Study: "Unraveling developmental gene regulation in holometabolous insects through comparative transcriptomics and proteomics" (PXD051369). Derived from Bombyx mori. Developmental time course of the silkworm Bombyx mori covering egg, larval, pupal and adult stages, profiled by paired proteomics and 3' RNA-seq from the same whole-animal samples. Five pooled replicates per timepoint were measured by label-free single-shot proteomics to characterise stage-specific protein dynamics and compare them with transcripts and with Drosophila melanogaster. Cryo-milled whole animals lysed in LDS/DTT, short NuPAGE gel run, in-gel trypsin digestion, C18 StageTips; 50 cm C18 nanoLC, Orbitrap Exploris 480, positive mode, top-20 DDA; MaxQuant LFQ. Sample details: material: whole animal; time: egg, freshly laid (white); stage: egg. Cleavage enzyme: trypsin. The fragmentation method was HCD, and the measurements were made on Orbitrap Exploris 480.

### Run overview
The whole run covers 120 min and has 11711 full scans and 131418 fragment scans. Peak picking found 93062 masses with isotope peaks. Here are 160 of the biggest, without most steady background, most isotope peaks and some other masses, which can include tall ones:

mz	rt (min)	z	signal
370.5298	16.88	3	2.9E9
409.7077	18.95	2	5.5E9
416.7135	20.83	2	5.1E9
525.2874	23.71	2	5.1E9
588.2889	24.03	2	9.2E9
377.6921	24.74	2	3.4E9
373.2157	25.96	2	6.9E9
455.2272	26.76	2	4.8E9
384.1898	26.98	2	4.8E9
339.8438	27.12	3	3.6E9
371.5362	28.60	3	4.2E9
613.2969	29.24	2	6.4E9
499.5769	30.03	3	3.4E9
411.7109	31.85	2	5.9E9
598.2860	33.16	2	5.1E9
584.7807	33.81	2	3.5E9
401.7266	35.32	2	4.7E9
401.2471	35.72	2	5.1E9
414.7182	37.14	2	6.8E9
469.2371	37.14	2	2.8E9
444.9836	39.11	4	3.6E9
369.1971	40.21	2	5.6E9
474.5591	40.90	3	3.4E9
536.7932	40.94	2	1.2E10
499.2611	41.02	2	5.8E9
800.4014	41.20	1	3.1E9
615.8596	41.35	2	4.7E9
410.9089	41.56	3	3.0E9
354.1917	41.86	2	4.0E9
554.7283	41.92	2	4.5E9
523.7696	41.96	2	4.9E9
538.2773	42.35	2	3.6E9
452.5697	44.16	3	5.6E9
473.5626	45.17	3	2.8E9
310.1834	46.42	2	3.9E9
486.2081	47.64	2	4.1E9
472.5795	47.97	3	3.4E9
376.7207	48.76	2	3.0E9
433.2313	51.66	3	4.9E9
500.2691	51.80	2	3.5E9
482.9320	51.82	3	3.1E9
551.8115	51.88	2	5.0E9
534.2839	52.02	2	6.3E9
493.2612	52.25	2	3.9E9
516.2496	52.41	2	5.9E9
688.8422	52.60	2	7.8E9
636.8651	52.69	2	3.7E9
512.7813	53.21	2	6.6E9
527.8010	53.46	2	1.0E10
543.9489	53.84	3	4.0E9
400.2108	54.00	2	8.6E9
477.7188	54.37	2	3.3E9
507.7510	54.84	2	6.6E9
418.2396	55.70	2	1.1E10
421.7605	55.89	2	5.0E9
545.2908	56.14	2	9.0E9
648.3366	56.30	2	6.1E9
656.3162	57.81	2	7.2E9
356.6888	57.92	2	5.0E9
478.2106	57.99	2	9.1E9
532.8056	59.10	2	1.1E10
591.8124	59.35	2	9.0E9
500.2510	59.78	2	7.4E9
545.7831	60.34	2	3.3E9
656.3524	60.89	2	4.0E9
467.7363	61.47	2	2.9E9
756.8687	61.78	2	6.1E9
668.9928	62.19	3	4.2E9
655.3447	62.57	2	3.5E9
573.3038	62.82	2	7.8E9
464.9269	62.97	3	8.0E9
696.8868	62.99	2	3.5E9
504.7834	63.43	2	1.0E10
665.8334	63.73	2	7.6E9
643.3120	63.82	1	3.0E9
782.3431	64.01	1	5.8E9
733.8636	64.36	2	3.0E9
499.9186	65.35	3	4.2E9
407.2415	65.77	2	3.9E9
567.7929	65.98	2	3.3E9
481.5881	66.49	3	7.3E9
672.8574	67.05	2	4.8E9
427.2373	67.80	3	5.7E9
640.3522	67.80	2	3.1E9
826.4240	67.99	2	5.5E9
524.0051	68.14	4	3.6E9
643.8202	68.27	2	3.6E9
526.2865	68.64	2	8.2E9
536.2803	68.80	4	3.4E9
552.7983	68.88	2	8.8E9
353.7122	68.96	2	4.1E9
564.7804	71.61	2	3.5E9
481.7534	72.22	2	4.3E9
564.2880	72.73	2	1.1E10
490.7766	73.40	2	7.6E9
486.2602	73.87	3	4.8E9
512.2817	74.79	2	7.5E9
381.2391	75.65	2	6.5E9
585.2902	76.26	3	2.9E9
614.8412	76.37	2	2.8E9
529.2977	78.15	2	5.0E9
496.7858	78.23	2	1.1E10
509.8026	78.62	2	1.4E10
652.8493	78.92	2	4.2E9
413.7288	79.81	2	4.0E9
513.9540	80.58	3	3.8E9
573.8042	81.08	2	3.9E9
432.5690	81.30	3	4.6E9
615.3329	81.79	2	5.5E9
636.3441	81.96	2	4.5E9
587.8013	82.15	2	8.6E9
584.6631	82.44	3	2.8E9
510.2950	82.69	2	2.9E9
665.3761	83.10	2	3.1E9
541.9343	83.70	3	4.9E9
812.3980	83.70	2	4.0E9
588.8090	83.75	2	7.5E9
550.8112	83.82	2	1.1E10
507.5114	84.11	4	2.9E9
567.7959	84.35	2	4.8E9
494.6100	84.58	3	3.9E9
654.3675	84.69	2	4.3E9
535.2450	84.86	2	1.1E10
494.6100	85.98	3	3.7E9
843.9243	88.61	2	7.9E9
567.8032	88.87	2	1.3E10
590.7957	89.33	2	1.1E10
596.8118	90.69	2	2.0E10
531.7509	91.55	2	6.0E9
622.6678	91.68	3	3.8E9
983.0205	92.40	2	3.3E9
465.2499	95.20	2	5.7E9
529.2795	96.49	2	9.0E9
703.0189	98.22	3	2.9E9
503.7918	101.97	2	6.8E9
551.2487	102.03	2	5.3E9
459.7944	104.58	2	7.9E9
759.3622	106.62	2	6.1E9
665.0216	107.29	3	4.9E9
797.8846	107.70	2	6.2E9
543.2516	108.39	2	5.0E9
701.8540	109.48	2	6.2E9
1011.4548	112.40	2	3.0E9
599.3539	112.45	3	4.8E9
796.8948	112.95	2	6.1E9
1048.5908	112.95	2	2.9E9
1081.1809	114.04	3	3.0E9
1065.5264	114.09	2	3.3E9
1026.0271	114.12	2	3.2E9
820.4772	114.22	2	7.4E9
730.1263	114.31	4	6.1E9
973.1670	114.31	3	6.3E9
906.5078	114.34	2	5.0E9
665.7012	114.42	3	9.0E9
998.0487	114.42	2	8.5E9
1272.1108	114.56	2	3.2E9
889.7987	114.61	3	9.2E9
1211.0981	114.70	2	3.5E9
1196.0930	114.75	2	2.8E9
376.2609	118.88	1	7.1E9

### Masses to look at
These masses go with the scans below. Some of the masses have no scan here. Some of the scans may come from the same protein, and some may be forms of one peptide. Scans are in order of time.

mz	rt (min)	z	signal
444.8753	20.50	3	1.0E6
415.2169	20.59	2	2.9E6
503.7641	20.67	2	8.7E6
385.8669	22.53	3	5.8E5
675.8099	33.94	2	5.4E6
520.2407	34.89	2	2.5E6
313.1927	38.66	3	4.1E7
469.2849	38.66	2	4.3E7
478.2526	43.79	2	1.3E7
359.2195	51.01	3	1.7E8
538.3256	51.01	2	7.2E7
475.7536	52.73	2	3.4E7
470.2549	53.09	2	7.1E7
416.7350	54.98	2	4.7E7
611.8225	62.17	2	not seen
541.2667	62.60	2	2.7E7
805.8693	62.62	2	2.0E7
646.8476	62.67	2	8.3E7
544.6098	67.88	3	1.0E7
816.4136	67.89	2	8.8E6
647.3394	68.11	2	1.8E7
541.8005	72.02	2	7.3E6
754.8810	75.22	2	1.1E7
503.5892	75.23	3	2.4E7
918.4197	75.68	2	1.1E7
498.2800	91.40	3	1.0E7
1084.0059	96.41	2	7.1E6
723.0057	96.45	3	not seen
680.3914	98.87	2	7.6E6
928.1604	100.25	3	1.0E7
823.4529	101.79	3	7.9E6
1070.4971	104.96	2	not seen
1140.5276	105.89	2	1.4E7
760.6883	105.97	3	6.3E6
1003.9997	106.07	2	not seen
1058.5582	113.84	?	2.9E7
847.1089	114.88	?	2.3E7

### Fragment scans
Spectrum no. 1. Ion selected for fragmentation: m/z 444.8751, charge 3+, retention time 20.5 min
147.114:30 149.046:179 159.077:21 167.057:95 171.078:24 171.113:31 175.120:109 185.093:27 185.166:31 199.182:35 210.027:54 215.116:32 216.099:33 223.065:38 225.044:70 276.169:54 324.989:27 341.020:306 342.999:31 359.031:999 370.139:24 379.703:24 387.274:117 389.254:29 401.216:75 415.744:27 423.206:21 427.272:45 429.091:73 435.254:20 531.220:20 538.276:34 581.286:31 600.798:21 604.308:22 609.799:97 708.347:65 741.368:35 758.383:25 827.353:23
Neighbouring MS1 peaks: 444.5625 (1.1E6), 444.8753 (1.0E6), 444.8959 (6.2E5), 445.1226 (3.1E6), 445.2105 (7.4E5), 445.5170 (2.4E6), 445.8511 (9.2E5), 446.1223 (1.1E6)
Peptide call: GASQSGHGGFGNTR
Posterior probability: 90%
From: Calponin-homology (CH) domain-containing protein (101738621, A0A8R2AJ40)
Fragment assignments: y1 at 175.120; y2 at 276.169; y7 at 708.347; y8^2+ at 423.206; b3 at 216.099; y4-18^2+ at 215.116

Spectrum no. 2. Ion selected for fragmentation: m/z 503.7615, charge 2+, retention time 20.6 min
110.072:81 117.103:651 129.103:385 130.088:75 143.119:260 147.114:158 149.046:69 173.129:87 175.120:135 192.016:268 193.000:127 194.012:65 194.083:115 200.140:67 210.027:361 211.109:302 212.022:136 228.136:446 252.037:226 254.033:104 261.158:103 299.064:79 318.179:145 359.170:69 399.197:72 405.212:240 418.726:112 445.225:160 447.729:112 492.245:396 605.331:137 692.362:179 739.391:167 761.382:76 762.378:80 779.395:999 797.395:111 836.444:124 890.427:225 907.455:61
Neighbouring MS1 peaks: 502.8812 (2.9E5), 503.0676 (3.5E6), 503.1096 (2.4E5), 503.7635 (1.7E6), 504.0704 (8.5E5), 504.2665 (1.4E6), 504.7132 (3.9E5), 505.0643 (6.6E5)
Peptide call: VQSSLSSGNK
Posterior probability: 90%
From: Ubiquitin carboxyl-terminal hydrolase (A0A8R2R0M3)
Fragment assignments: y1 at 147.114; y2 at 261.158; y3 at 318.179; y4 at 405.212; y5 at 492.245; y6 at 605.331; y7 at 692.362; y8 at 779.395; y9 at 907.455; b2 at 228.136; y1-18 at 129.103; y1-17 at 130.088; y8-18 at 761.382; y9-17 at 890.427; y9-18^2+ at 445.225; b2-17 at 211.109; a2 at 200.140

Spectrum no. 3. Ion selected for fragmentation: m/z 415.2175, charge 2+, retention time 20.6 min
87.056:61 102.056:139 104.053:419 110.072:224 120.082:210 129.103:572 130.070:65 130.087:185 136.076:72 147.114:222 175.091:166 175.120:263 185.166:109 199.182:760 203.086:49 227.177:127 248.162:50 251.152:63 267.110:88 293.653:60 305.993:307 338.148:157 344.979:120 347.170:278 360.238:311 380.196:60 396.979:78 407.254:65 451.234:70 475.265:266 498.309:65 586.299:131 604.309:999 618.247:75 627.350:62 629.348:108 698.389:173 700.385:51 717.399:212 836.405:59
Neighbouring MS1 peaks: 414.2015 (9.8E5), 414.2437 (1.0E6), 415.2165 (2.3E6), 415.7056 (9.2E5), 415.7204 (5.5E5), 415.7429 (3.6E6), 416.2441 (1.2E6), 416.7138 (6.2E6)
Peptide call: MAEHITK
Posterior probability: 99%
From: Ubiquitin carboxyl-terminal hydrolase (A0A8R2R0M3)
Fragment assignments: y1 at 147.114; y2 at 248.162; y4 at 498.309; y5 at 627.350; y6 at 698.389; b2 at 203.086; y1-18 at 129.103; y1-17 at 130.087; a2 at 175.091; internal-AEH at 338.148; internal-EHI at 380.196; internal-AEHI at 451.234; immonium E at 102.056; immonium M at 104.053; immonium H at 110.072

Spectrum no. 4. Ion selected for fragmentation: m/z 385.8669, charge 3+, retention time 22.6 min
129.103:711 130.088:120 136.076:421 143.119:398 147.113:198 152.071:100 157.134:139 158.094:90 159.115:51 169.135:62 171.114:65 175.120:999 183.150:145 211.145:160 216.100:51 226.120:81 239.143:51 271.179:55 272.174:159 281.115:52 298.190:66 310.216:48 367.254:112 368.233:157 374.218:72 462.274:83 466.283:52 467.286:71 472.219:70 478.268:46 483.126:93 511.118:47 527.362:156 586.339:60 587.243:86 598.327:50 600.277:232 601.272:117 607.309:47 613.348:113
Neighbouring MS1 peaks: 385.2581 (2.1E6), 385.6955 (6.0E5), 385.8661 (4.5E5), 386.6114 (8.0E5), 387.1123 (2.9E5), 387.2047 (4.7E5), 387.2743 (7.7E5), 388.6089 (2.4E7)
Peptide call: KYDYGKEPR
Posterior probability: 35%
From: Striatin N-terminal domain-containing protein (A0A8R2AJH8), if the peptide is right
Fragment assignments: y1 at 175.120; y2 at 272.174; y5 at 586.339; y1-17 at 158.094; immonium Y at 136.076

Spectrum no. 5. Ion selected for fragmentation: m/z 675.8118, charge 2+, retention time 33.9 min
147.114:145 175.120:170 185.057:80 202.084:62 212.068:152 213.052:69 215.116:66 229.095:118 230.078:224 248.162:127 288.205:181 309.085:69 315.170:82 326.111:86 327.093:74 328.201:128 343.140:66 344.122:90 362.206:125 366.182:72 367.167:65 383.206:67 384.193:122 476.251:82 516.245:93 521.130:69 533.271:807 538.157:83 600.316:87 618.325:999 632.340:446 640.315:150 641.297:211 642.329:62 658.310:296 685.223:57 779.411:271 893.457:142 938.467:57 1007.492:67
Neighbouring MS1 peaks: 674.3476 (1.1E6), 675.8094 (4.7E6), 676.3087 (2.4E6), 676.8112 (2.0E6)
Peptide call: DNNNNFVGNNTK
Posterior probability: 99%
From: Poor Imd response upon knock-in (A0A8R1WIM9)
Fragment assignments: y1 at 147.114; y2 at 248.162; y3 at 362.206; y4 at 476.251; y5 at 533.271; y6 at 632.340; y7 at 779.411; y8 at 893.457; y9 at 1007.492; b2 at 230.078; b3 at 344.122; y5-17 at 516.245; b2-18 at 212.068; b2-17 at 213.052; b3-18 at 326.111; b3-17 at 327.093; a2 at 202.084; internal-NN at 229.095; internal-NNN at 343.140

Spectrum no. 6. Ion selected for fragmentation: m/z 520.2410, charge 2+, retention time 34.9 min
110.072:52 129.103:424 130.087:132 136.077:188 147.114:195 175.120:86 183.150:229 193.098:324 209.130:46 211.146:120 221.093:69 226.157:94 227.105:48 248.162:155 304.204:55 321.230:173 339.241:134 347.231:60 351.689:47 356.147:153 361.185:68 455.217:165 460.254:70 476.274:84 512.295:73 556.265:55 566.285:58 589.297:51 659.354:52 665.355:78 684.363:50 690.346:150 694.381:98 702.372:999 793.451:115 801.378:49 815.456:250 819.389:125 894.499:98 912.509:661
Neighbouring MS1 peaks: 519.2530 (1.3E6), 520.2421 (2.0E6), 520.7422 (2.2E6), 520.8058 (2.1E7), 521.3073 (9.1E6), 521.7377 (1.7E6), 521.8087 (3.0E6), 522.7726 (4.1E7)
Peptide call: GYETEVGER
Posterior probability: 99%
From: Iron-sulfur clusters transporter ABCB7, mitochondrial (A0A8R2ALV4)
Fragment assignments: y1 at 175.120; y3 at 361.185; y4 at 460.254; y5 at 589.297; y6 at 690.346; y7 at 819.389; b2 at 221.093; y7-18 at 801.378; a2 at 193.098; immonium Y at 136.077
Likely interfering peptide: KPLPEEVTK (2+), giving y1 at 147.114; b2 at 226.157; y2 at 248.162; b3 at 339.241; y3 at 347.231; y4 at 476.274; b6 at 694.381; y6 at 702.372; b7 at 793.451; y7 at 815.456; b8 at 894.499; y8 at 912.509

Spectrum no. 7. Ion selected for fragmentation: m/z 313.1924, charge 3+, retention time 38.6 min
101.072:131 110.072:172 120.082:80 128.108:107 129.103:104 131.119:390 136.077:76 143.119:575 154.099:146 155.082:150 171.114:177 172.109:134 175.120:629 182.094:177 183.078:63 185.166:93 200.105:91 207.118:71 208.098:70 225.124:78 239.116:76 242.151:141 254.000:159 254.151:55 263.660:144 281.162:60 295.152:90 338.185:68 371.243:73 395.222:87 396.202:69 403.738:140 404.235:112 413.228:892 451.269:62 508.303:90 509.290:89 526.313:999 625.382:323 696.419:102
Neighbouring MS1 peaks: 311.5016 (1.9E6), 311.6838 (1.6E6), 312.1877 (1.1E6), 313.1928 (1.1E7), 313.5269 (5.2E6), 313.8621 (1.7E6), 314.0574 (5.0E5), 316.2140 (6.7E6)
Peptide call: LQAVLTHR
Posterior probability: 99%
From: Ubiquitin carboxyl-terminal hydrolase (A0A8R2R0M3)
Fragment assignments: y1 at 175.120; y3 at 413.228; y3^2+ at 207.118; y4 at 526.313; y4^2+ at 263.660; y5 at 625.382; y6 at 696.419; b2 at 242.151; y2-17 at 295.152; y3-18 at 395.222; y3-17 at 396.202; y4-18 at 508.303; y4-17 at 509.290; y7-18^2+ at 403.738; b2-17 at 225.124; internal-AV-28 at 143.119; internal-AV at 171.114; internal-QA-28 at 172.109; internal-QA at 200.105; internal-TH at 239.116; internal-VLTH at 451.269; immonium Q at 101.072; immonium H at 110.072

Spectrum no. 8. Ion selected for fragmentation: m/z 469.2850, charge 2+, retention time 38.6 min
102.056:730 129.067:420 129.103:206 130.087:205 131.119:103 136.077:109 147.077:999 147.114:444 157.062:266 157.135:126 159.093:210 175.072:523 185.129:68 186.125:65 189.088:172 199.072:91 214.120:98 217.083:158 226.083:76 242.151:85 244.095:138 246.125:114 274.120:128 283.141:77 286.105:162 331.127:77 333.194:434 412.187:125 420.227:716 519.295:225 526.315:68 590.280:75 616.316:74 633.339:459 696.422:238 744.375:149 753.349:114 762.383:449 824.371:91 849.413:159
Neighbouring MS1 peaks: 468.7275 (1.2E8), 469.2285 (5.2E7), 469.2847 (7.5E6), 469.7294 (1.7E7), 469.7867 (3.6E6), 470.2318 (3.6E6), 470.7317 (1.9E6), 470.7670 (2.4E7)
Peptide call: LQAVLTHR
Posterior probability: 45%
Lower-ranked matches: AAVGIHNKK (confidence 5%)
From: Ubiquitin carboxyl-terminal hydrolase (A0A8R2R0M3), if the peptide is right
Fragment assignments for the first candidate: y4 at 526.315; y6 at 696.422; b2 at 242.151
Likely interfering peptide: SSENVSWK (2+), giving y1 at 147.114; b2 at 175.072; y2 at 333.194; y3 at 420.227; y4 at 519.295; y5 at 633.339; y6 at 762.383; y7 at 849.413

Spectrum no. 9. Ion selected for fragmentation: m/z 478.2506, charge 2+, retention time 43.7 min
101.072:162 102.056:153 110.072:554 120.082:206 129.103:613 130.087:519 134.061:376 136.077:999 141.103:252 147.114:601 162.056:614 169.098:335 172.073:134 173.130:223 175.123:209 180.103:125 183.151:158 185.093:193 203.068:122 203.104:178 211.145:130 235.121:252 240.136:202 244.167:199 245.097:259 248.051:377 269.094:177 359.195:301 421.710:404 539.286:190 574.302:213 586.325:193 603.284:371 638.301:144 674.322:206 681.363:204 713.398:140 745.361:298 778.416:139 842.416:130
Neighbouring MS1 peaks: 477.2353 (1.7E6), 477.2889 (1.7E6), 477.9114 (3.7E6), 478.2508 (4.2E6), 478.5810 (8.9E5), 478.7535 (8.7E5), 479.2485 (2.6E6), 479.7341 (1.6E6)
Peptide call: LPAAPM[Oxidation]PDK
Posterior probability: 99%
From: Ubiquitin carboxyl-terminal hydrolase (A0A8R2R0M3)
Fragment assignments: y1 at 147.114; y3 at 359.195; y5 at 603.284; y6 at 674.322; y7 at 745.361; y8 at 842.416; y8^2+ at 421.710; b2 at 211.145; y1-18 at 129.103; y1-17 at 130.087; y5-64 at 539.286; y7-64 at 681.363; y8-64 at 778.416; a2 at 183.151; internal-PAA at 240.136

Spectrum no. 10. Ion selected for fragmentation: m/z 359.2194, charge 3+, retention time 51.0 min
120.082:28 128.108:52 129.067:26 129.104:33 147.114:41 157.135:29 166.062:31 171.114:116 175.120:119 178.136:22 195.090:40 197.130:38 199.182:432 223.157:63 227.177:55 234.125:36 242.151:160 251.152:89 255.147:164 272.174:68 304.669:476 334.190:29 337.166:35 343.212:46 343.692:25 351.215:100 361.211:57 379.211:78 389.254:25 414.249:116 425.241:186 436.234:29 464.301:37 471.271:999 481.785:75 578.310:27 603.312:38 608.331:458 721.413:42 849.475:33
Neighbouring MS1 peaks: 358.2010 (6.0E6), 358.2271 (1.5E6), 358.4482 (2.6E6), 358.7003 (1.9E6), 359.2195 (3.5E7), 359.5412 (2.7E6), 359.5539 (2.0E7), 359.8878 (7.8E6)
Peptide call: LLGALHGAAPR
Posterior probability: 99%
From: Ubiquitin carboxyl-terminal hydrolase (A0A8R2R0M3)
Fragment assignments: y1 at 175.120; y2 at 272.174; y3 at 343.212; y4 at 414.249; y5 at 471.271; y6 at 608.331; y6^2+ at 304.669; y7 at 721.413; y7^2+ at 361.211; y9 at 849.475; y9^2+ at 425.241; y10^2+ at 481.785; b2 at 227.177; y2-17 at 255.147; a2 at 199.182; internal-GA at 129.067; internal-LG at 171.114; internal-HG at 195.090; internal-LH-28 at 223.157; internal-LGA at 242.151; internal-LH at 251.152; internal-HGAA at 337.166; internal-GALH at 379.211

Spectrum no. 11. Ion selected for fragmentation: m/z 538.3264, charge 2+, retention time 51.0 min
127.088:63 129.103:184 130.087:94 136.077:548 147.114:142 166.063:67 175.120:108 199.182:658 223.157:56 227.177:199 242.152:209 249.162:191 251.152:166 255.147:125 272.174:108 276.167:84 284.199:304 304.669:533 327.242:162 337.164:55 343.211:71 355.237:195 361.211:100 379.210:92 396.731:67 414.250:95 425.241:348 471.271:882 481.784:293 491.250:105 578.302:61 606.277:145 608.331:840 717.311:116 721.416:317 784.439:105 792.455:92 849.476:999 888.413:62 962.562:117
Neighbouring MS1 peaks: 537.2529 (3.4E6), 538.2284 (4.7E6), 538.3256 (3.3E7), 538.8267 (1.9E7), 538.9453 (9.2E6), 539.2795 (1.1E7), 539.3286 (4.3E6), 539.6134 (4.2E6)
The same neutral mass as scan 10, in a different charge state and at about the same time. The peaks in common include scan 10's y5, y6, y6^2+, y7, y7^2+, y9, y9^2+ and y10^2+.
Peptide call: LLGALHGAAPR
Posterior probability: 99%
From: Ubiquitin carboxyl-terminal hydrolase (A0A8R2R0M3)
Fragment assignments: y1 at 175.120; y2 at 272.174; y3 at 343.211; y4 at 414.250; y5 at 471.271; y6 at 608.331; y6^2+ at 304.669; y7 at 721.416; y7^2+ at 361.211; y8 at 792.455; y8^2+ at 396.731; y9 at 849.476; y9^2+ at 425.241; y10 at 962.562; y10^2+ at 481.784; b2 at 227.177; b3 at 284.199; b4 at 355.237; y2-17 at 255.147; a2 at 199.182; a4 at 327.242; internal-LH-28 at 223.157; internal-LGA at 242.152; internal-LH at 251.152; internal-HGAA at 337.164; internal-GALH at 379.210
Likely interfering peptide: YIIHTVGPQDGSAEK (3+), giving y1 at 147.114; y5 at 491.250; y6 at 606.277; b7 at 784.439; y9 at 888.413

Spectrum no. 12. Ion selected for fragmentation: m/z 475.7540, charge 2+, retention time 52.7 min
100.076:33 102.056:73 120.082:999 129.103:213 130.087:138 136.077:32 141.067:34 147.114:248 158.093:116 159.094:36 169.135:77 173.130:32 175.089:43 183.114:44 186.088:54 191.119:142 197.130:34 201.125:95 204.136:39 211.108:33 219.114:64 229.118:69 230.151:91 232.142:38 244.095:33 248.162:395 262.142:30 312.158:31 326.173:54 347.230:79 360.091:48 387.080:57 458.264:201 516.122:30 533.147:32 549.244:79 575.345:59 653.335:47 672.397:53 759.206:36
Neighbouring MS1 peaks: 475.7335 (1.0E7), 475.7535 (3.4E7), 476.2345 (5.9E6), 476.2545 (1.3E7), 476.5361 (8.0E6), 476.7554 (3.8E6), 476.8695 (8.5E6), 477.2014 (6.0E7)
Peptide call: NALLNYDK
Posterior probability: 90%
From: Ubiquitin carboxyl-terminal hydrolase (A0A8R2R0M3)
Fragment assignments: y1 at 147.114; y2 at 262.142; b2 at 186.088; y1-18 at 129.103; y1-17 at 130.087; a2 at 158.093; immonium Y at 136.077

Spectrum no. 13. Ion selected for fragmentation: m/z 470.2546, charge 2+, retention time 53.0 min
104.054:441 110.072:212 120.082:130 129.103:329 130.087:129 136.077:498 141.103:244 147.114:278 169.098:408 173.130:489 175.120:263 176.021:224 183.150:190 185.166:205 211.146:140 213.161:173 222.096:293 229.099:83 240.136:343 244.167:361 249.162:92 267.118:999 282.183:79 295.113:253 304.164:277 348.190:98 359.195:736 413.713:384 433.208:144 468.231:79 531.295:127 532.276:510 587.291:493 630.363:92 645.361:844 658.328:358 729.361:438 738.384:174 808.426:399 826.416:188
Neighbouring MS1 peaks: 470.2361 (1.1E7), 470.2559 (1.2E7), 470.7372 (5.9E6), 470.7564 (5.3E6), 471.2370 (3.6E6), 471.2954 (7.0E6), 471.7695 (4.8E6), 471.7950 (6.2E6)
Relative to scan 9, the neutral mass is about 15.99 Da lighter. Shared peaks include that scan's b2, y1 and y3. Moved by the same mass, divided by the ion's charge: that scan's y5 to 587.291, y6 to 658.328, y7 to 729.361, y8 to 826.416, y8^2+ to 413.713.
Peptide call: LPAAPMPDK
Posterior probability: 99%
From: Ubiquitin carboxyl-terminal hydrolase (A0A8R2R0M3)
Fragment assignments: y1 at 147.114; y3 at 359.195; y5 at 587.291; y6 at 658.328; y7 at 729.361; y8 at 826.416; y8^2+ at 413.713; b2 at 211.146; b3 at 282.183; y1-18 at 129.103; y1-17 at 130.087; a2 at 183.150; internal-PAA at 240.136; internal-PAAPM at 468.231; immonium M at 104.054
Likely interfering peptide: MYIVEER (2+), giving y1 at 175.120; b2 at 295.113; y2 at 304.164; y3 at 433.208; y4 at 532.276; y5 at 645.361; y6 at 808.426

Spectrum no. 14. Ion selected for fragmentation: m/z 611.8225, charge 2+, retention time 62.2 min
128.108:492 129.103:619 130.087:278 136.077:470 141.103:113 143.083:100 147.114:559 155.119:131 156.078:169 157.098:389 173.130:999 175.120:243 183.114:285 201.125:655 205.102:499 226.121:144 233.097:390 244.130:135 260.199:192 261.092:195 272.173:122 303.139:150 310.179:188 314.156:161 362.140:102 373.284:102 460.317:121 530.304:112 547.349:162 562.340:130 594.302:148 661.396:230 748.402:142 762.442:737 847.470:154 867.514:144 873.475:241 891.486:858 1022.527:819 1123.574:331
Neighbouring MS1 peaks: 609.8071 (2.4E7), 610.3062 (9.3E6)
Peptide call: VTMETNSSLLK
Posterior probability: 99%
From: Poor Imd response upon knock-in (A0A8R1WIM9)
Fragment assignments: y1 at 147.114; y2 at 260.199; y3 at 373.284; y4 at 460.317; y5 at 547.349; y6 at 661.396; y7 at 762.442; y8 at 891.486; y9 at 1022.527; y10 at 1123.574; b2 at 201.125; y1-18 at 129.103; y1-17 at 130.087; y8-18 at 873.475; b2-18 at 183.114; b3-18 at 314.156; a2 at 173.130; internal-TM-28 at 205.102; internal-TM at 233.097; internal-ME at 261.092; internal-TME at 362.140

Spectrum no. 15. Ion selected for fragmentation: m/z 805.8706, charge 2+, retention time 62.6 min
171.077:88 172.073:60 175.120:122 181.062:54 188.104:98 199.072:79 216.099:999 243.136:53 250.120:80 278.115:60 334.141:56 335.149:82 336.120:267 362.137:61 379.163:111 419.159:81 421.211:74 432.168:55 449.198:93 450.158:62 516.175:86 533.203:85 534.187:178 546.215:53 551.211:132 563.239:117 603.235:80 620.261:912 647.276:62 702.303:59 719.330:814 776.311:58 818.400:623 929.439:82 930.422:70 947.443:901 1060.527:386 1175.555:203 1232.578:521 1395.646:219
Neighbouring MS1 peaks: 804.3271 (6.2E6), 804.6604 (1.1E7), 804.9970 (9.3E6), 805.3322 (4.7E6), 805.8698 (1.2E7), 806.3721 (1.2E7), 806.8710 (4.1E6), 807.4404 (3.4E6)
Peptide call: TNYGDIEVVGNNC[Carbamidomethyl]R
Posterior probability: 99%
From: Poor Imd response upon knock-in (A0A8R1WIM9)
Fragment assignments: y1 at 175.120; y2 at 335.149; y3 at 449.198; y4 at 563.239; y5 at 620.261; y6 at 719.330; y7 at 818.400; y8 at 947.443; y9 at 1060.527; y10 at 1175.555; y11 at 1232.578; y12 at 1395.646; b2 at 216.099; b3 at 379.163; b5 at 551.211; y3-17 at 432.168; y4-17 at 546.215; y5-17 at 603.235; y6-17 at 702.303; y8-18 at 929.439; y8-17 at 930.422; b2-17 at 199.072; b3-17 at 362.137; b4-17 at 419.159; b5-18 at 533.203; b5-17 at 534.187; b6-17 at 647.276; b7-17 at 776.311; a2 at 188.104; internal-GN at 172.073; internal-IE at 243.136; internal-NY-28 at 250.120; internal-NY at 278.115; internal-YGD at 336.120

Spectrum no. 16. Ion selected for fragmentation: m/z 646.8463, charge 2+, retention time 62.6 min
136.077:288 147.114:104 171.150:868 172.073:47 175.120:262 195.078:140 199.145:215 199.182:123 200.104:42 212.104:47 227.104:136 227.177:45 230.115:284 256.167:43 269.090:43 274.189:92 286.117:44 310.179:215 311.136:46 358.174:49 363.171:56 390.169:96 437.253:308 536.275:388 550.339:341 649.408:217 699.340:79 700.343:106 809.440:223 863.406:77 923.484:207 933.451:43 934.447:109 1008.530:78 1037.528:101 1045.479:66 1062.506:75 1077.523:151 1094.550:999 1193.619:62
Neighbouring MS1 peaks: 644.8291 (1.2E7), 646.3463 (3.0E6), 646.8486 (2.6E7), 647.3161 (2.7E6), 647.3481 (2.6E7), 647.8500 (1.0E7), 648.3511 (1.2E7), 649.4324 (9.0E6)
Peptide call: VVGNNC[Carbamidomethyl]VIYVR
Posterior probability: 98%
From: Poor Imd response upon knock-in (A0A8R1WIM9)
Fragment assignments: y1 at 175.120; y2 at 274.189; y3 at 437.253; y4 at 550.339; y5 at 649.408; y6 at 809.440; y7 at 923.484; y8 at 1037.528; y9 at 1094.550; y10 at 1193.619; b2 at 199.145; b3 at 256.167; y9-17 at 1077.523; a2 at 171.150; internal-GN at 172.073; internal-GNN at 286.117; immonium Y at 136.077

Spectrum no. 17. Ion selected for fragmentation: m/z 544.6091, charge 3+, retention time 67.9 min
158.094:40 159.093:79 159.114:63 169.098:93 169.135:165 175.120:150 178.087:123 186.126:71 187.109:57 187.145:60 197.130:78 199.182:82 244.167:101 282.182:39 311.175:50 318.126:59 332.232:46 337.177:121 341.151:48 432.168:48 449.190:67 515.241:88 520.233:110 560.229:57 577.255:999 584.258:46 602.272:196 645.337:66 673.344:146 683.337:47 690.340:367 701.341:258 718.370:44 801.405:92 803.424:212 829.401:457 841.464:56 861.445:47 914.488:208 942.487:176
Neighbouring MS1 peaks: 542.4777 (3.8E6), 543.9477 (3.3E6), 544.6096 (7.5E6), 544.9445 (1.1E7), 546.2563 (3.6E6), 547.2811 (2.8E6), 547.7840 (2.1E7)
Peptide call: WRGDSVQLLGANC[Carbamidomethyl]R
Posterior probability: 99%
From: Poor Imd response upon knock-in (A0A8R1WIM9)
Fragment assignments: y1 at 175.120; y4 at 520.233; y5 at 577.255; y6 at 690.340; y7 at 803.424; b4 at 515.241; b5 at 602.272; b6 at 701.341; b7 at 829.401; b8 at 942.487; y1-17 at 158.094; y2-17 at 318.126; y3-17 at 432.168; y5-17 at 560.229; b5-18 at 584.258; b6-18 at 683.337; a6 at 673.344; a7 at 801.405; a8 at 914.488; internal-SV-28 at 159.114; internal-SV-18 at 169.098; internal-SV at 187.109; immonium W at 159.093

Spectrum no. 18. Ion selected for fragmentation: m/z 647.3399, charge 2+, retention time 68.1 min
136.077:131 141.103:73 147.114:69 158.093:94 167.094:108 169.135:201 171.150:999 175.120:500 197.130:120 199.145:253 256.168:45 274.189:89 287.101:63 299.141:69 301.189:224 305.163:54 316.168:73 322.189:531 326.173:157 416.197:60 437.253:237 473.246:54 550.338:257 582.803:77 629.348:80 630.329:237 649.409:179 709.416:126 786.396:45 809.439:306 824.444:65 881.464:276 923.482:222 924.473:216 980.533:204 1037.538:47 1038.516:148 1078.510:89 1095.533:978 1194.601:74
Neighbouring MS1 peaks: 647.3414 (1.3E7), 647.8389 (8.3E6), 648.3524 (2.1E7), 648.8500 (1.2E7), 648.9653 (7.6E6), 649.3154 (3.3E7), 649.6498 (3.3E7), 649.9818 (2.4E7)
Compared with scan 16, this peptide measures about 0.99 Da heavier. The peaks in common include that scan's b3, y1, y2, y3, y4, y5, y6 and y7. Shifted by that mass: that scan's y8 to 1038.516, y9 to 1095.533, y10 to 1194.601.
Peptide call: VVGN[Deamidated]NC[Carbamidomethyl]VIYVR
Posterior probability: 55%
Lower-ranked matches: VVGNN[Deamidated]C[Carbamidomethyl]VIYVR (confidence 45%)
From: Poor Imd response upon knock-in (A0A8R1WIM9)
Fragment assignments for the first candidate: y1 at 175.120; y2 at 274.189; y3 at 437.253; y4 at 550.338; y5 at 649.409; y6 at 809.439; y7 at 923.482; y8 at 1038.516; y9 at 1095.533; y10 at 1194.601; b2 at 199.145; b3 at 256.168; y1-17 at 158.093; y9-17 at 1078.510; a2 at 171.150; internal-GN[Deamidated]N at 287.101; immonium Y at 136.077

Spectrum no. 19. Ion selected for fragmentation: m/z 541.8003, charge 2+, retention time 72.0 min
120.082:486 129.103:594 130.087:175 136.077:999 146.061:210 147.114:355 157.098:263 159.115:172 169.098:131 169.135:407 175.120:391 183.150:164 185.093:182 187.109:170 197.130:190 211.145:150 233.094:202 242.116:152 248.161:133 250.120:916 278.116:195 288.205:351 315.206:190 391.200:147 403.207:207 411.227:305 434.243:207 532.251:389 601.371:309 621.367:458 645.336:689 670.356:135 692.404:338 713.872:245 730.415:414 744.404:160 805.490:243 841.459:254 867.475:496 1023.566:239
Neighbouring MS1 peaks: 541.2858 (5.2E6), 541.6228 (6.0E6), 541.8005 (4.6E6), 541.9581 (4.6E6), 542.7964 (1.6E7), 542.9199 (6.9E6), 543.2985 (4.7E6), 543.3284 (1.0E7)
Peptide call: NYLAPIYTK
Posterior probability: 99%
From: ascorbate ferrireductase (transmembrane) (A0A8R1WNE7)
Fragment assignments: y1 at 147.114; y2 at 248.161; y3 at 411.227; y5 at 621.367; y6 at 692.404; y7 at 805.490; b2 at 278.116; b3 at 391.200; y1-18 at 129.103; y1-17 at 130.087; a2 at 250.120; immonium Y at 136.077

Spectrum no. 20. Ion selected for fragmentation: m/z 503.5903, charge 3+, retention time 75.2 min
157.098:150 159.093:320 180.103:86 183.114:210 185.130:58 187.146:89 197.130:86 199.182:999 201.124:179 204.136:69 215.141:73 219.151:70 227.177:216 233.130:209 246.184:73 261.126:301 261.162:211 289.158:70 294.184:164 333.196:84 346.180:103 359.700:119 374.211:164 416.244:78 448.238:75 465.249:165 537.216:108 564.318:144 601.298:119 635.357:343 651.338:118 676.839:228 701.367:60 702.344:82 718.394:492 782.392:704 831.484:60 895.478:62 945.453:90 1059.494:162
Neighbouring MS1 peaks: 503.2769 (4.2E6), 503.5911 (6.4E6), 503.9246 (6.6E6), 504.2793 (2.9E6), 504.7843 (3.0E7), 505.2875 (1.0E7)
Peptide call: GVTLRDDTWGNFK
Posterior probability: 90%
From: Ubiquitin carboxyl-terminal hydrolase (A0A8R2R0M3)
Fragment assignments: y2 at 294.184; y4 at 465.249; y4^2+ at 233.130; y11^2+ at 676.839; b2 at 157.098; immonium W at 159.093

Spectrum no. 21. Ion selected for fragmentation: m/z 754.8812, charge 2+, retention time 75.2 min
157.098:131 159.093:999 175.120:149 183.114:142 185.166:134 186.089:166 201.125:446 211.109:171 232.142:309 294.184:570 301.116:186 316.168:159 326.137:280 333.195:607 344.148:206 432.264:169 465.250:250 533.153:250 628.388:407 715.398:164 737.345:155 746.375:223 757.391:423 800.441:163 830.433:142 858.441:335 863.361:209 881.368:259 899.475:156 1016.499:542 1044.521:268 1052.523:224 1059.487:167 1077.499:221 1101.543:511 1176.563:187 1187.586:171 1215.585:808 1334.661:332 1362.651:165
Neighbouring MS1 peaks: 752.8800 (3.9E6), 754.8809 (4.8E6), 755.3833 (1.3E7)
Same neutral mass as scan 20, at another charge and at about the same time. The peaks in common include scan 20's b2, y2 and y4.
Peptide call: GVTLRDDTWGNFK
Posterior probability: 99%
From: Ubiquitin carboxyl-terminal hydrolase (A0A8R2R0M3)
Fragment assignments: y2 at 294.184; y4 at 465.250; b2 at 157.098; b7 at 757.391; b8 at 858.441; b9 at 1044.521; b10 at 1101.543; b11 at 1215.585; b12 at 1362.651; y11-18 at 1334.661; a11 at 1187.586; precursor-17^2+ at 746.375; internal-VT-18 at 183.114; internal-VT at 201.125; immonium W at 159.093

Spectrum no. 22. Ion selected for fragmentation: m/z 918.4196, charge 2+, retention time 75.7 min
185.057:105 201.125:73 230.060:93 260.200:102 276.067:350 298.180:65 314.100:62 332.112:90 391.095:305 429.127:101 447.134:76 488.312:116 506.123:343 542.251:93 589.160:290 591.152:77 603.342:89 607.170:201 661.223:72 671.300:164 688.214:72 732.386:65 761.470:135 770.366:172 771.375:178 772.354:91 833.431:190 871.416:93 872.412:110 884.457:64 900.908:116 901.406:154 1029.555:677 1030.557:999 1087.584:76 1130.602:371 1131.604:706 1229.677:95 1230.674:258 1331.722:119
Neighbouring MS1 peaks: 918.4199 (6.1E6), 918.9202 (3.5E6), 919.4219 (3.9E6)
Peptide call: C[Carbamidomethyl]DDDTVTPVTEDEVLK
Posterior probability: 99%
From: Ubiquitin carboxyl-terminal hydrolase (A0A8R2R0M3)
Fragment assignments: y2 at 260.200; y4 at 488.312; y5 at 603.342; y6 at 732.386; y7 at 833.431; y9 at 1029.555; y10 at 1130.602; y11 at 1229.677; b2 at 276.067; b3 at 391.095; b4 at 506.123; b5 at 607.170; b5-18 at 589.160; internal-TV at 201.125; internal-VTP at 298.180; internal-DDT-18 at 314.100; internal-DDT at 332.112; internal-PVTED at 542.251

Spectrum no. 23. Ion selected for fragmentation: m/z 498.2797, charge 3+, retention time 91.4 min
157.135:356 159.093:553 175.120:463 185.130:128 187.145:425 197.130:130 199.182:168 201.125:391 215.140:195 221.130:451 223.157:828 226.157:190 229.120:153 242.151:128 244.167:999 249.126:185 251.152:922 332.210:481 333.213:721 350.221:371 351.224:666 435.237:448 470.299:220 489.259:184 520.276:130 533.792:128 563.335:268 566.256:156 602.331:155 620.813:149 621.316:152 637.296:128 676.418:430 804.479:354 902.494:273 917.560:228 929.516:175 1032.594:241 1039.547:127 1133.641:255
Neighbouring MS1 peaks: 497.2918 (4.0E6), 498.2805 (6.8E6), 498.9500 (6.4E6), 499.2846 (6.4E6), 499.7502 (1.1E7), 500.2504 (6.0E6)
Peptide call: LAELHDAVLTWPK
Posterior probability: 90%
From: Iron-sulfur clusters transporter ABCB7, mitochondrial (A0A8R2ALV4)
Fragment assignments: y2 at 244.167; y8 at 929.516; y9^2+ at 533.792; b2 at 185.130; y2-18 at 226.157; a2 at 157.135; immonium W at 159.093

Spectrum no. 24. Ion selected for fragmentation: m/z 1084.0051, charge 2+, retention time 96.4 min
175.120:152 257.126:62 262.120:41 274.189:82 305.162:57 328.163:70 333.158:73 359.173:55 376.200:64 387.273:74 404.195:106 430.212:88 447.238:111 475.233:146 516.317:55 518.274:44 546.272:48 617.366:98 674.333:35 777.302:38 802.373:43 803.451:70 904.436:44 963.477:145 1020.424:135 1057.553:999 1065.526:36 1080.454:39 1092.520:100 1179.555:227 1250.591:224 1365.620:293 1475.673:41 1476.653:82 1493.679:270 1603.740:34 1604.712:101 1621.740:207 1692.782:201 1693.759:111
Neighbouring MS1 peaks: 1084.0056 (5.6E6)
Peptide call: AAAGGFAQQDASEC[Carbamidomethyl]WTEIVR
Posterior probability: 99%
From: Ubiquitin carboxyl-terminal hydrolase (A0A8R2R0M3)
Fragment assignments: y1 at 175.120; y2 at 274.189; y3 at 387.273; y4 at 516.317; y5 at 617.366; y6 at 803.451; y7 at 963.477; y8 at 1092.520; y9 at 1179.555; y10 at 1250.591; y11 at 1365.620; y12 at 1493.679; y13 at 1621.740; y14 at 1692.782; b5 at 328.163; b6 at 475.233; b7 at 546.272; b8 at 674.333; y12-18 at 1475.673; y12-17 at 1476.653; y13-18 at 1603.740; y13-17 at 1604.712; y13-18^2+ at 802.373; a6 at 447.238; a7 at 518.274; internal-QQ at 257.126; internal-GGF at 262.120; internal-AGGF at 333.158; internal-GFAQ at 404.195

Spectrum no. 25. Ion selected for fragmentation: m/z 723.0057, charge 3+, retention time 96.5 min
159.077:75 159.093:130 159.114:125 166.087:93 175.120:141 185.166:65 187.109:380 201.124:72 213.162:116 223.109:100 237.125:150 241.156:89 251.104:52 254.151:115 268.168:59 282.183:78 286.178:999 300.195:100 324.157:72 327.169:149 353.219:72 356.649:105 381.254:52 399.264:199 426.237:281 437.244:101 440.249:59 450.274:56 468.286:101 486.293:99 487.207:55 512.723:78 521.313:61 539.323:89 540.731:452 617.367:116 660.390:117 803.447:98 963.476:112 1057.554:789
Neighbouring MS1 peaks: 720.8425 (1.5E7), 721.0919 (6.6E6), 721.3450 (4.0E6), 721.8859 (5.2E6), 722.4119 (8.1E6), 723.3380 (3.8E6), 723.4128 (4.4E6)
The same neutral mass as scan 24, at another charge and at about the same time. Recurring here: scan 24's y1, y5, y6 and y7.
Peptide call: AAAGGFAQQDASEC[Carbamidomethyl]WTEIVR
Posterior probability: 60%
From: Ubiquitin carboxyl-terminal hydrolase (A0A8R2R0M3), if the peptide is right
Fragment assignments: y1 at 175.120; y5 at 617.367; y6 at 803.447; y7 at 963.476; immonium W at 159.093

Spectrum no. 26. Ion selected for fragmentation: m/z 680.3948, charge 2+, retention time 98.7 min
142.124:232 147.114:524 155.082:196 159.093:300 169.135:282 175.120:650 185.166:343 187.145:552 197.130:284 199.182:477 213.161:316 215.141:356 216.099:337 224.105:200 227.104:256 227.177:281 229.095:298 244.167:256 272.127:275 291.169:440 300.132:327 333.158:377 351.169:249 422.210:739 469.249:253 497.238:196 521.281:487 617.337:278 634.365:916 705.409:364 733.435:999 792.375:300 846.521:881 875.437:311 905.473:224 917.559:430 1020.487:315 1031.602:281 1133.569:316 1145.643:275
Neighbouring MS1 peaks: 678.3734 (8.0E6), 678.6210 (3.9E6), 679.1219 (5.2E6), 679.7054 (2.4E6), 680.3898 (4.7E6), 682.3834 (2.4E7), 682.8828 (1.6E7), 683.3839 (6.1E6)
Peptide call: LTNNALVLVMGSK
Posterior probability: 90%
From: Ubiquitin carboxyl-terminal hydrolase (A0A8R2R0M3)
Fragment assignments: y1 at 147.114; y3 at 291.169; y4 at 422.210; y5 at 521.281; y6 at 634.365; y7 at 733.435; y8 at 846.521; y9 at 917.559; y10 at 1031.602; y11 at 1145.643; b2 at 215.141; y6-17 at 617.337; b2-18 at 197.130; b5-17 at 497.238; a2 at 187.145; internal-LV-28 at 185.166; internal-LV at 213.161; internal-TN at 216.099; internal-NN at 229.095; internal-NNA at 300.132

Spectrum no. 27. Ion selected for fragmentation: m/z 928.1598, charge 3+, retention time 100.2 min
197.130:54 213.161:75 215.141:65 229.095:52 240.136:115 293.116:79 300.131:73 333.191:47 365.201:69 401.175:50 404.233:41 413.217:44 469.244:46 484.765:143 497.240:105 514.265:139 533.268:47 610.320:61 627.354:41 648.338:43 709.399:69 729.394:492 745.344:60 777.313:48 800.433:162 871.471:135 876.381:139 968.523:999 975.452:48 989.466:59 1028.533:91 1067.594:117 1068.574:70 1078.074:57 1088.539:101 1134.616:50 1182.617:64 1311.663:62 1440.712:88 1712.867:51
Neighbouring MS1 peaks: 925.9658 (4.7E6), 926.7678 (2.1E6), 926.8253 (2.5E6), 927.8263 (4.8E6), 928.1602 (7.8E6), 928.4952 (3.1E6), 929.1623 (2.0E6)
Peptide call: LTNNALVLVMGSKEEDVPAAPVEQTR at M+1
Posterior probability: 99%
From: Ubiquitin carboxyl-terminal hydrolase (A0A8R2R0M3)
Fragment assignments: y3 at 404.233; y4 at 533.268; y6 at 729.394; y6^2+ at 365.201; y7 at 800.433; y8 at 871.471; y9 at 968.523; y9^2+ at 484.765; y10 at 1067.594; y11 at 1182.617; y12 at 1311.663; y13 at 1440.712; y16 at 1712.867; y19^2+ at 1028.533; y20^2+ at 1078.074; y21^2+ at 1134.616; b2 at 215.141; b5 at 514.265; b6 at 627.354; b2-18 at 197.130; b5-17 at 497.240; b6-17 at 610.320; b7-17 at 709.399; internal-LV at 213.161; internal-NN at 229.095; internal-PAA at 240.136; internal-NNA at 300.131; internal-NNAL at 413.217

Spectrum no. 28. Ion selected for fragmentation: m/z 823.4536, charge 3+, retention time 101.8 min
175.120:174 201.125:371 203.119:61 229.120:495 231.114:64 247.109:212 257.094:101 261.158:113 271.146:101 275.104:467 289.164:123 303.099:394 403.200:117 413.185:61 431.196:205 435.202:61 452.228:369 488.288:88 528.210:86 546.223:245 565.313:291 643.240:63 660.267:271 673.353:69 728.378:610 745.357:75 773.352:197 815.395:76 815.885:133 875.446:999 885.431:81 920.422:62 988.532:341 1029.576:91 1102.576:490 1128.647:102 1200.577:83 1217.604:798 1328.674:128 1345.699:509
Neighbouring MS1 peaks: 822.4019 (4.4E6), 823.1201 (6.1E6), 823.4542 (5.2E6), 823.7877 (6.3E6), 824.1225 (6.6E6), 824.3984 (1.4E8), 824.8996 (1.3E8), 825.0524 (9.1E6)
Peptide call: VEVTNNYGIIHVVGANSLVNINK at M+1
Posterior probability: 60%
From: Poor Imd response upon knock-in (A0A8R1WIM9), if the peptide is right
Fragment assignments: y2 at 261.158; y4 at 488.288; y10 at 1029.576; y11 at 1128.647; b2 at 229.120; a2 at 201.125

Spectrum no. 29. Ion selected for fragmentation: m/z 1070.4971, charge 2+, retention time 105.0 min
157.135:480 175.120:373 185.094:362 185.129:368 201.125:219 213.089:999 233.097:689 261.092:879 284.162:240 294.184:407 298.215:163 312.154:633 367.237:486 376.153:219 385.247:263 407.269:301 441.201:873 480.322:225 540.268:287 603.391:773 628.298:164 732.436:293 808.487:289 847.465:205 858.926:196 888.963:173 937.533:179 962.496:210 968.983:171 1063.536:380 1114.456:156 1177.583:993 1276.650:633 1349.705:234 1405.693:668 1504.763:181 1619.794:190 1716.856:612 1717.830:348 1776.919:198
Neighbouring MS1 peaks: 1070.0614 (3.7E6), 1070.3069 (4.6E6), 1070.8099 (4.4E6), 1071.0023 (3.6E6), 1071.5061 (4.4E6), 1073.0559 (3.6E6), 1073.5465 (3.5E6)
Peptide call: EMYPDVEVNTDDEPVLFK
Posterior probability: 99%
From: Ubiquitin carboxyl-terminal hydrolase (A0A8R2R0M3)
Fragment assignments: y2 at 294.184; y3 at 407.269; y5 at 603.391; y6 at 732.436; y7 at 847.465; y8 at 962.496; y9 at 1063.536; y10 at 1177.583; y11 at 1276.650; y12 at 1405.693; y13 at 1504.763; y14 at 1619.794; y15 at 1716.856; y15^2+ at 858.926; b2 at 261.092; a2 at 233.097; internal-PD-28 at 185.094; internal-PD at 213.089; internal-YPD at 376.153; internal-PDVE at 441.201; internal-PDVEV at 540.268

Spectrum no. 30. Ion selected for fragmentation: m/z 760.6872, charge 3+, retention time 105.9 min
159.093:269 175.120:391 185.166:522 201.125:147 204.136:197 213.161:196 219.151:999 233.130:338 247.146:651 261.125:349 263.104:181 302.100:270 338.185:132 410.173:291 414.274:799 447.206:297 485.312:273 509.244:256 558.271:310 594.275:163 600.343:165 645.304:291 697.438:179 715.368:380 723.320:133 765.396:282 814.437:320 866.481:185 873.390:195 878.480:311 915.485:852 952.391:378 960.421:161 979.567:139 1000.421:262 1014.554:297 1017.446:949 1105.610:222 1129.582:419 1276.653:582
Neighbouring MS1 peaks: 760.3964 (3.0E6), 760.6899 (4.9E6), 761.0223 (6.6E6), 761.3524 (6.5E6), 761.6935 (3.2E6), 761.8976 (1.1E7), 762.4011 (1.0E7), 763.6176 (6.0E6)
Peptide call: VLPYWFENDVGSNNSGYYR
Posterior probability: 90%
From: Ubiquitin carboxyl-terminal hydrolase (A0A8R2R0M3)
Fragment assignments: y1 at 175.120; y2 at 338.185; y4 at 558.271; y5 at 645.304; y7 at 873.390; y8 at 960.421; y9 at 1017.446; b2 at 213.161; y9-17 at 1000.421; a2 at 185.166; internal-PYW at 447.206; internal-PYWF at 594.275; internal-PYWFE at 723.320; immonium W at 159.093
Likely interfering peptide: ADDINLLANIYER (2+), giving b3 at 302.100; y6 at 765.396; y7 at 878.480; y9 at 1105.610

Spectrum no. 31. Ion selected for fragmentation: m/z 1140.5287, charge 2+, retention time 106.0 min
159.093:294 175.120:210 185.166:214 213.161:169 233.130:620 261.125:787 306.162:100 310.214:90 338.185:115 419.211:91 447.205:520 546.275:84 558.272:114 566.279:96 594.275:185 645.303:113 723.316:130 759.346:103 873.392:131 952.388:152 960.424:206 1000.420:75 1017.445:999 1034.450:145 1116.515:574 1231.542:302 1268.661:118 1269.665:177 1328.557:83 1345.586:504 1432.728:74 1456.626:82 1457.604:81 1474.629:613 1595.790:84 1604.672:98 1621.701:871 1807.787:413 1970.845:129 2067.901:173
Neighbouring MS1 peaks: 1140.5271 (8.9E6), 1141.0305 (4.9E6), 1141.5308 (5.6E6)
The same neutral mass as scan 30, at another charge and at about the same time. The peaks in common include scan 30's b2, y1, y2, y4, y5, y7, y8 and y9.
Peptide call: VLPYWFENDVGSNNSGYYR
Posterior probability: 99%
From: Ubiquitin carboxyl-terminal hydrolase (A0A8R2R0M3)
Fragment assignments: y1 at 175.120; y2 at 338.185; y4 at 558.272; y5 at 645.303; y6 at 759.346; y7 at 873.392; y8 at 960.424; y9 at 1017.445; y10 at 1116.515; y11 at 1231.542; y12 at 1345.586; y13 at 1474.629; y14 at 1621.701; y15 at 1807.787; y16 at 1970.845; y17 at 2067.901; y17^2+ at 1034.450; b2 at 213.161; b3 at 310.214; y9-17 at 1000.420; y12-17 at 1328.557; y13-18 at 1456.626; y13-17 at 1457.604; y14-17 at 1604.672; a2 at 185.166; internal-PY-28 at 233.130; internal-PY at 261.125; internal-PYW at 447.205; internal-PYWF at 594.275; internal-PYWFE at 723.316; immonium W at 159.093

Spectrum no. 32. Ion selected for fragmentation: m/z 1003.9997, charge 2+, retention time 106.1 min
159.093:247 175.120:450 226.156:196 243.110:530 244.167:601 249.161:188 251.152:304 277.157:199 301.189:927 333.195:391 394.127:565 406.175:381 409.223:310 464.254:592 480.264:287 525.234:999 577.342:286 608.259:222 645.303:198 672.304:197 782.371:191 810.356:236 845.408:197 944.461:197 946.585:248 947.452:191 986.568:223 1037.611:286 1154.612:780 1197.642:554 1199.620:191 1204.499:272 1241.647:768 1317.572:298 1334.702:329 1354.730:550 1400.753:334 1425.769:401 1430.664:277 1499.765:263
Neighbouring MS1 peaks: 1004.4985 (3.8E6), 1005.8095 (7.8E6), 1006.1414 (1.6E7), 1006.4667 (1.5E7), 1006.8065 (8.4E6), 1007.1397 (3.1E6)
Peptide call: LSGGGDWHC[Carbamidomethyl]AYLLLYGPK
Posterior probability: 99%
From: Ubiquitin carboxyl-terminal hydrolase (A0A8R2R0M3)
Fragment assignments: y2 at 244.167; y3 at 301.189; y4 at 464.254; y5 at 577.342; y9 at 1037.611; y10 at 1197.642; y11 at 1334.702; y17^2+ at 947.452; b8 at 810.356; b11 at 1204.499; b12 at 1317.572; b13 at 1430.664; y2-18 at 226.156; immonium W at 159.093

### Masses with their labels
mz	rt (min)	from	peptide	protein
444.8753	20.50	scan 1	GASQSGHGGFGNTR	Calponin-homology (CH) domain-containing protein (A0A8R2AJ40)
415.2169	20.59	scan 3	MAEHITK	Ubiquitin carboxyl-terminal hydrolase (A0A8R2R0M3)
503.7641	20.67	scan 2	VQSSLSSGNK	Ubiquitin carboxyl-terminal hydrolase (A0A8R2R0M3)
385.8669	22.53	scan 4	KYDYGKEPR (only a guess)	Striatin N-terminal domain-containing protein (A0A8R2AJH8), if the peptide is right
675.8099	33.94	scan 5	DNNNNFVGNNTK	Poor Imd response upon knock-in (A0A8R1WIM9)
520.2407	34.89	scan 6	GYETEVGER	Iron-sulfur clusters transporter ABCB7, mitochondrial (A0A8R2ALV4)
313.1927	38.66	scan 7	LQAVLTHR	Ubiquitin carboxyl-terminal hydrolase (A0A8R2R0M3)
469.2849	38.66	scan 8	LQAVLTHR (only a guess)	Ubiquitin carboxyl-terminal hydrolase (A0A8R2R0M3), if the peptide is right
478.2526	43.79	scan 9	LPAAPM[Oxidation]PDK	Ubiquitin carboxyl-terminal hydrolase (A0A8R2R0M3)
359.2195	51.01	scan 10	LLGALHGAAPR	Ubiquitin carboxyl-terminal hydrolase (A0A8R2R0M3)
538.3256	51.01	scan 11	LLGALHGAAPR	Ubiquitin carboxyl-terminal hydrolase (A0A8R2R0M3)
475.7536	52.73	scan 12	NALLNYDK	Ubiquitin carboxyl-terminal hydrolase (A0A8R2R0M3)
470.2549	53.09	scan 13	LPAAPMPDK	Ubiquitin carboxyl-terminal hydrolase (A0A8R2R0M3)
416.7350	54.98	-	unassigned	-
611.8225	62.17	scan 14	VTMETNSSLLK	Poor Imd response upon knock-in (A0A8R1WIM9)
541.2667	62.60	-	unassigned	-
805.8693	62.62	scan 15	TNYGDIEVVGNNC[Carbamidomethyl]R	Poor Imd response upon knock-in (A0A8R1WIM9)
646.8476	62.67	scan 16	VVGNNC[Carbamidomethyl]VIYVR	Poor Imd response upon knock-in (A0A8R1WIM9)
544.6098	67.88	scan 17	WRGDSVQLLGANC[Carbamidomethyl]R	Poor Imd response upon knock-in (A0A8R1WIM9)
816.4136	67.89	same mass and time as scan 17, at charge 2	WRGDSVQLLGANC[Carbamidomethyl]R	Poor Imd response upon knock-in (A0A8R1WIM9)
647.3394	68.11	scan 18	VVGN[Deamidated]NC[Carbamidomethyl]VIYVR (site uncertain)	Poor Imd response upon knock-in (A0A8R1WIM9)
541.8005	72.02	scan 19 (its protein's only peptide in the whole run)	NYLAPIYTK	ascorbate ferrireductase (transmembrane) (A0A8R1WNE7) (rests on one peptide)
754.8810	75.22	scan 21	GVTLRDDTWGNFK	Ubiquitin carboxyl-terminal hydrolase (A0A8R2R0M3)
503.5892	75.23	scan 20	GVTLRDDTWGNFK	Ubiquitin carboxyl-terminal hydrolase (A0A8R2R0M3)
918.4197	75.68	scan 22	C[Carbamidomethyl]DDDTVTPVTEDEVLK	Ubiquitin carboxyl-terminal hydrolase (A0A8R2R0M3)
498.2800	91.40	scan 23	LAELHDAVLTWPK	Iron-sulfur clusters transporter ABCB7, mitochondrial (A0A8R2ALV4)
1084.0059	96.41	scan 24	AAAGGFAQQDASEC[Carbamidomethyl]WTEIVR	Ubiquitin carboxyl-terminal hydrolase (A0A8R2R0M3)
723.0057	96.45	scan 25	AAAGGFAQQDASEC[Carbamidomethyl]WTEIVR (uncertain)	Ubiquitin carboxyl-terminal hydrolase (A0A8R2R0M3), if the peptide is right
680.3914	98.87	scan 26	LTNNALVLVMGSK	Ubiquitin carboxyl-terminal hydrolase (A0A8R2R0M3)
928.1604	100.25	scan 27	LTNNALVLVMGSKEEDVPAAPVEQTR at M+1	Ubiquitin carboxyl-terminal hydrolase (A0A8R2R0M3)
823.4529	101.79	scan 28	VEVTNNYGIIHVVGANSLVNINK at M+1 (uncertain)	Poor Imd response upon knock-in (A0A8R1WIM9), if the peptide is right
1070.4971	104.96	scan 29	EMYPDVEVNTDDEPVLFK	Ubiquitin carboxyl-terminal hydrolase (A0A8R2R0M3)
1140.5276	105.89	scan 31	VLPYWFENDVGSNNSGYYR	Ubiquitin carboxyl-terminal hydrolase (A0A8R2R0M3)
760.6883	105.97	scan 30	VLPYWFENDVGSNNSGYYR	Ubiquitin carboxyl-terminal hydrolase (A0A8R2R0M3)
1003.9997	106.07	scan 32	LSGGGDWHC[Carbamidomethyl]AYLLLYGPK	Ubiquitin carboxyl-terminal hydrolase (A0A8R2R0M3)
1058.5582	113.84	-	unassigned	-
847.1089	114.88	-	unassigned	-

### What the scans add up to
- Scans 2, 3, 7, 9, 10, 11, 12, 13, 20, 21, 22, 24, 26, 27, 29, 30, 31 and 32: 14 peptides of Ubiquitin carboxyl-terminal hydrolase (A0A8R2R0M3). These scans cover residues 27-44, 64-102, 146-153, 190-200, 205-224, 230-238, 296-302, 384-393, 406-432 and 454-487 of its 517 residues. Scans 8 and 25 may belong here too.
- Scans 5, 14, 15, 16, 17 and 18: 5 peptides of Poor Imd response upon knock-in (A0A8R1WIM9). These scans cover residues 29-76 and 101-114 of its 151 residues. Scan 28 may belong here too.
- Scans 6 and 23: 2 peptides of Iron-sulfur clusters transporter ABCB7, mitochondrial (A0A8R2ALV4). These scans cover residues 598-619 of its 729 residues.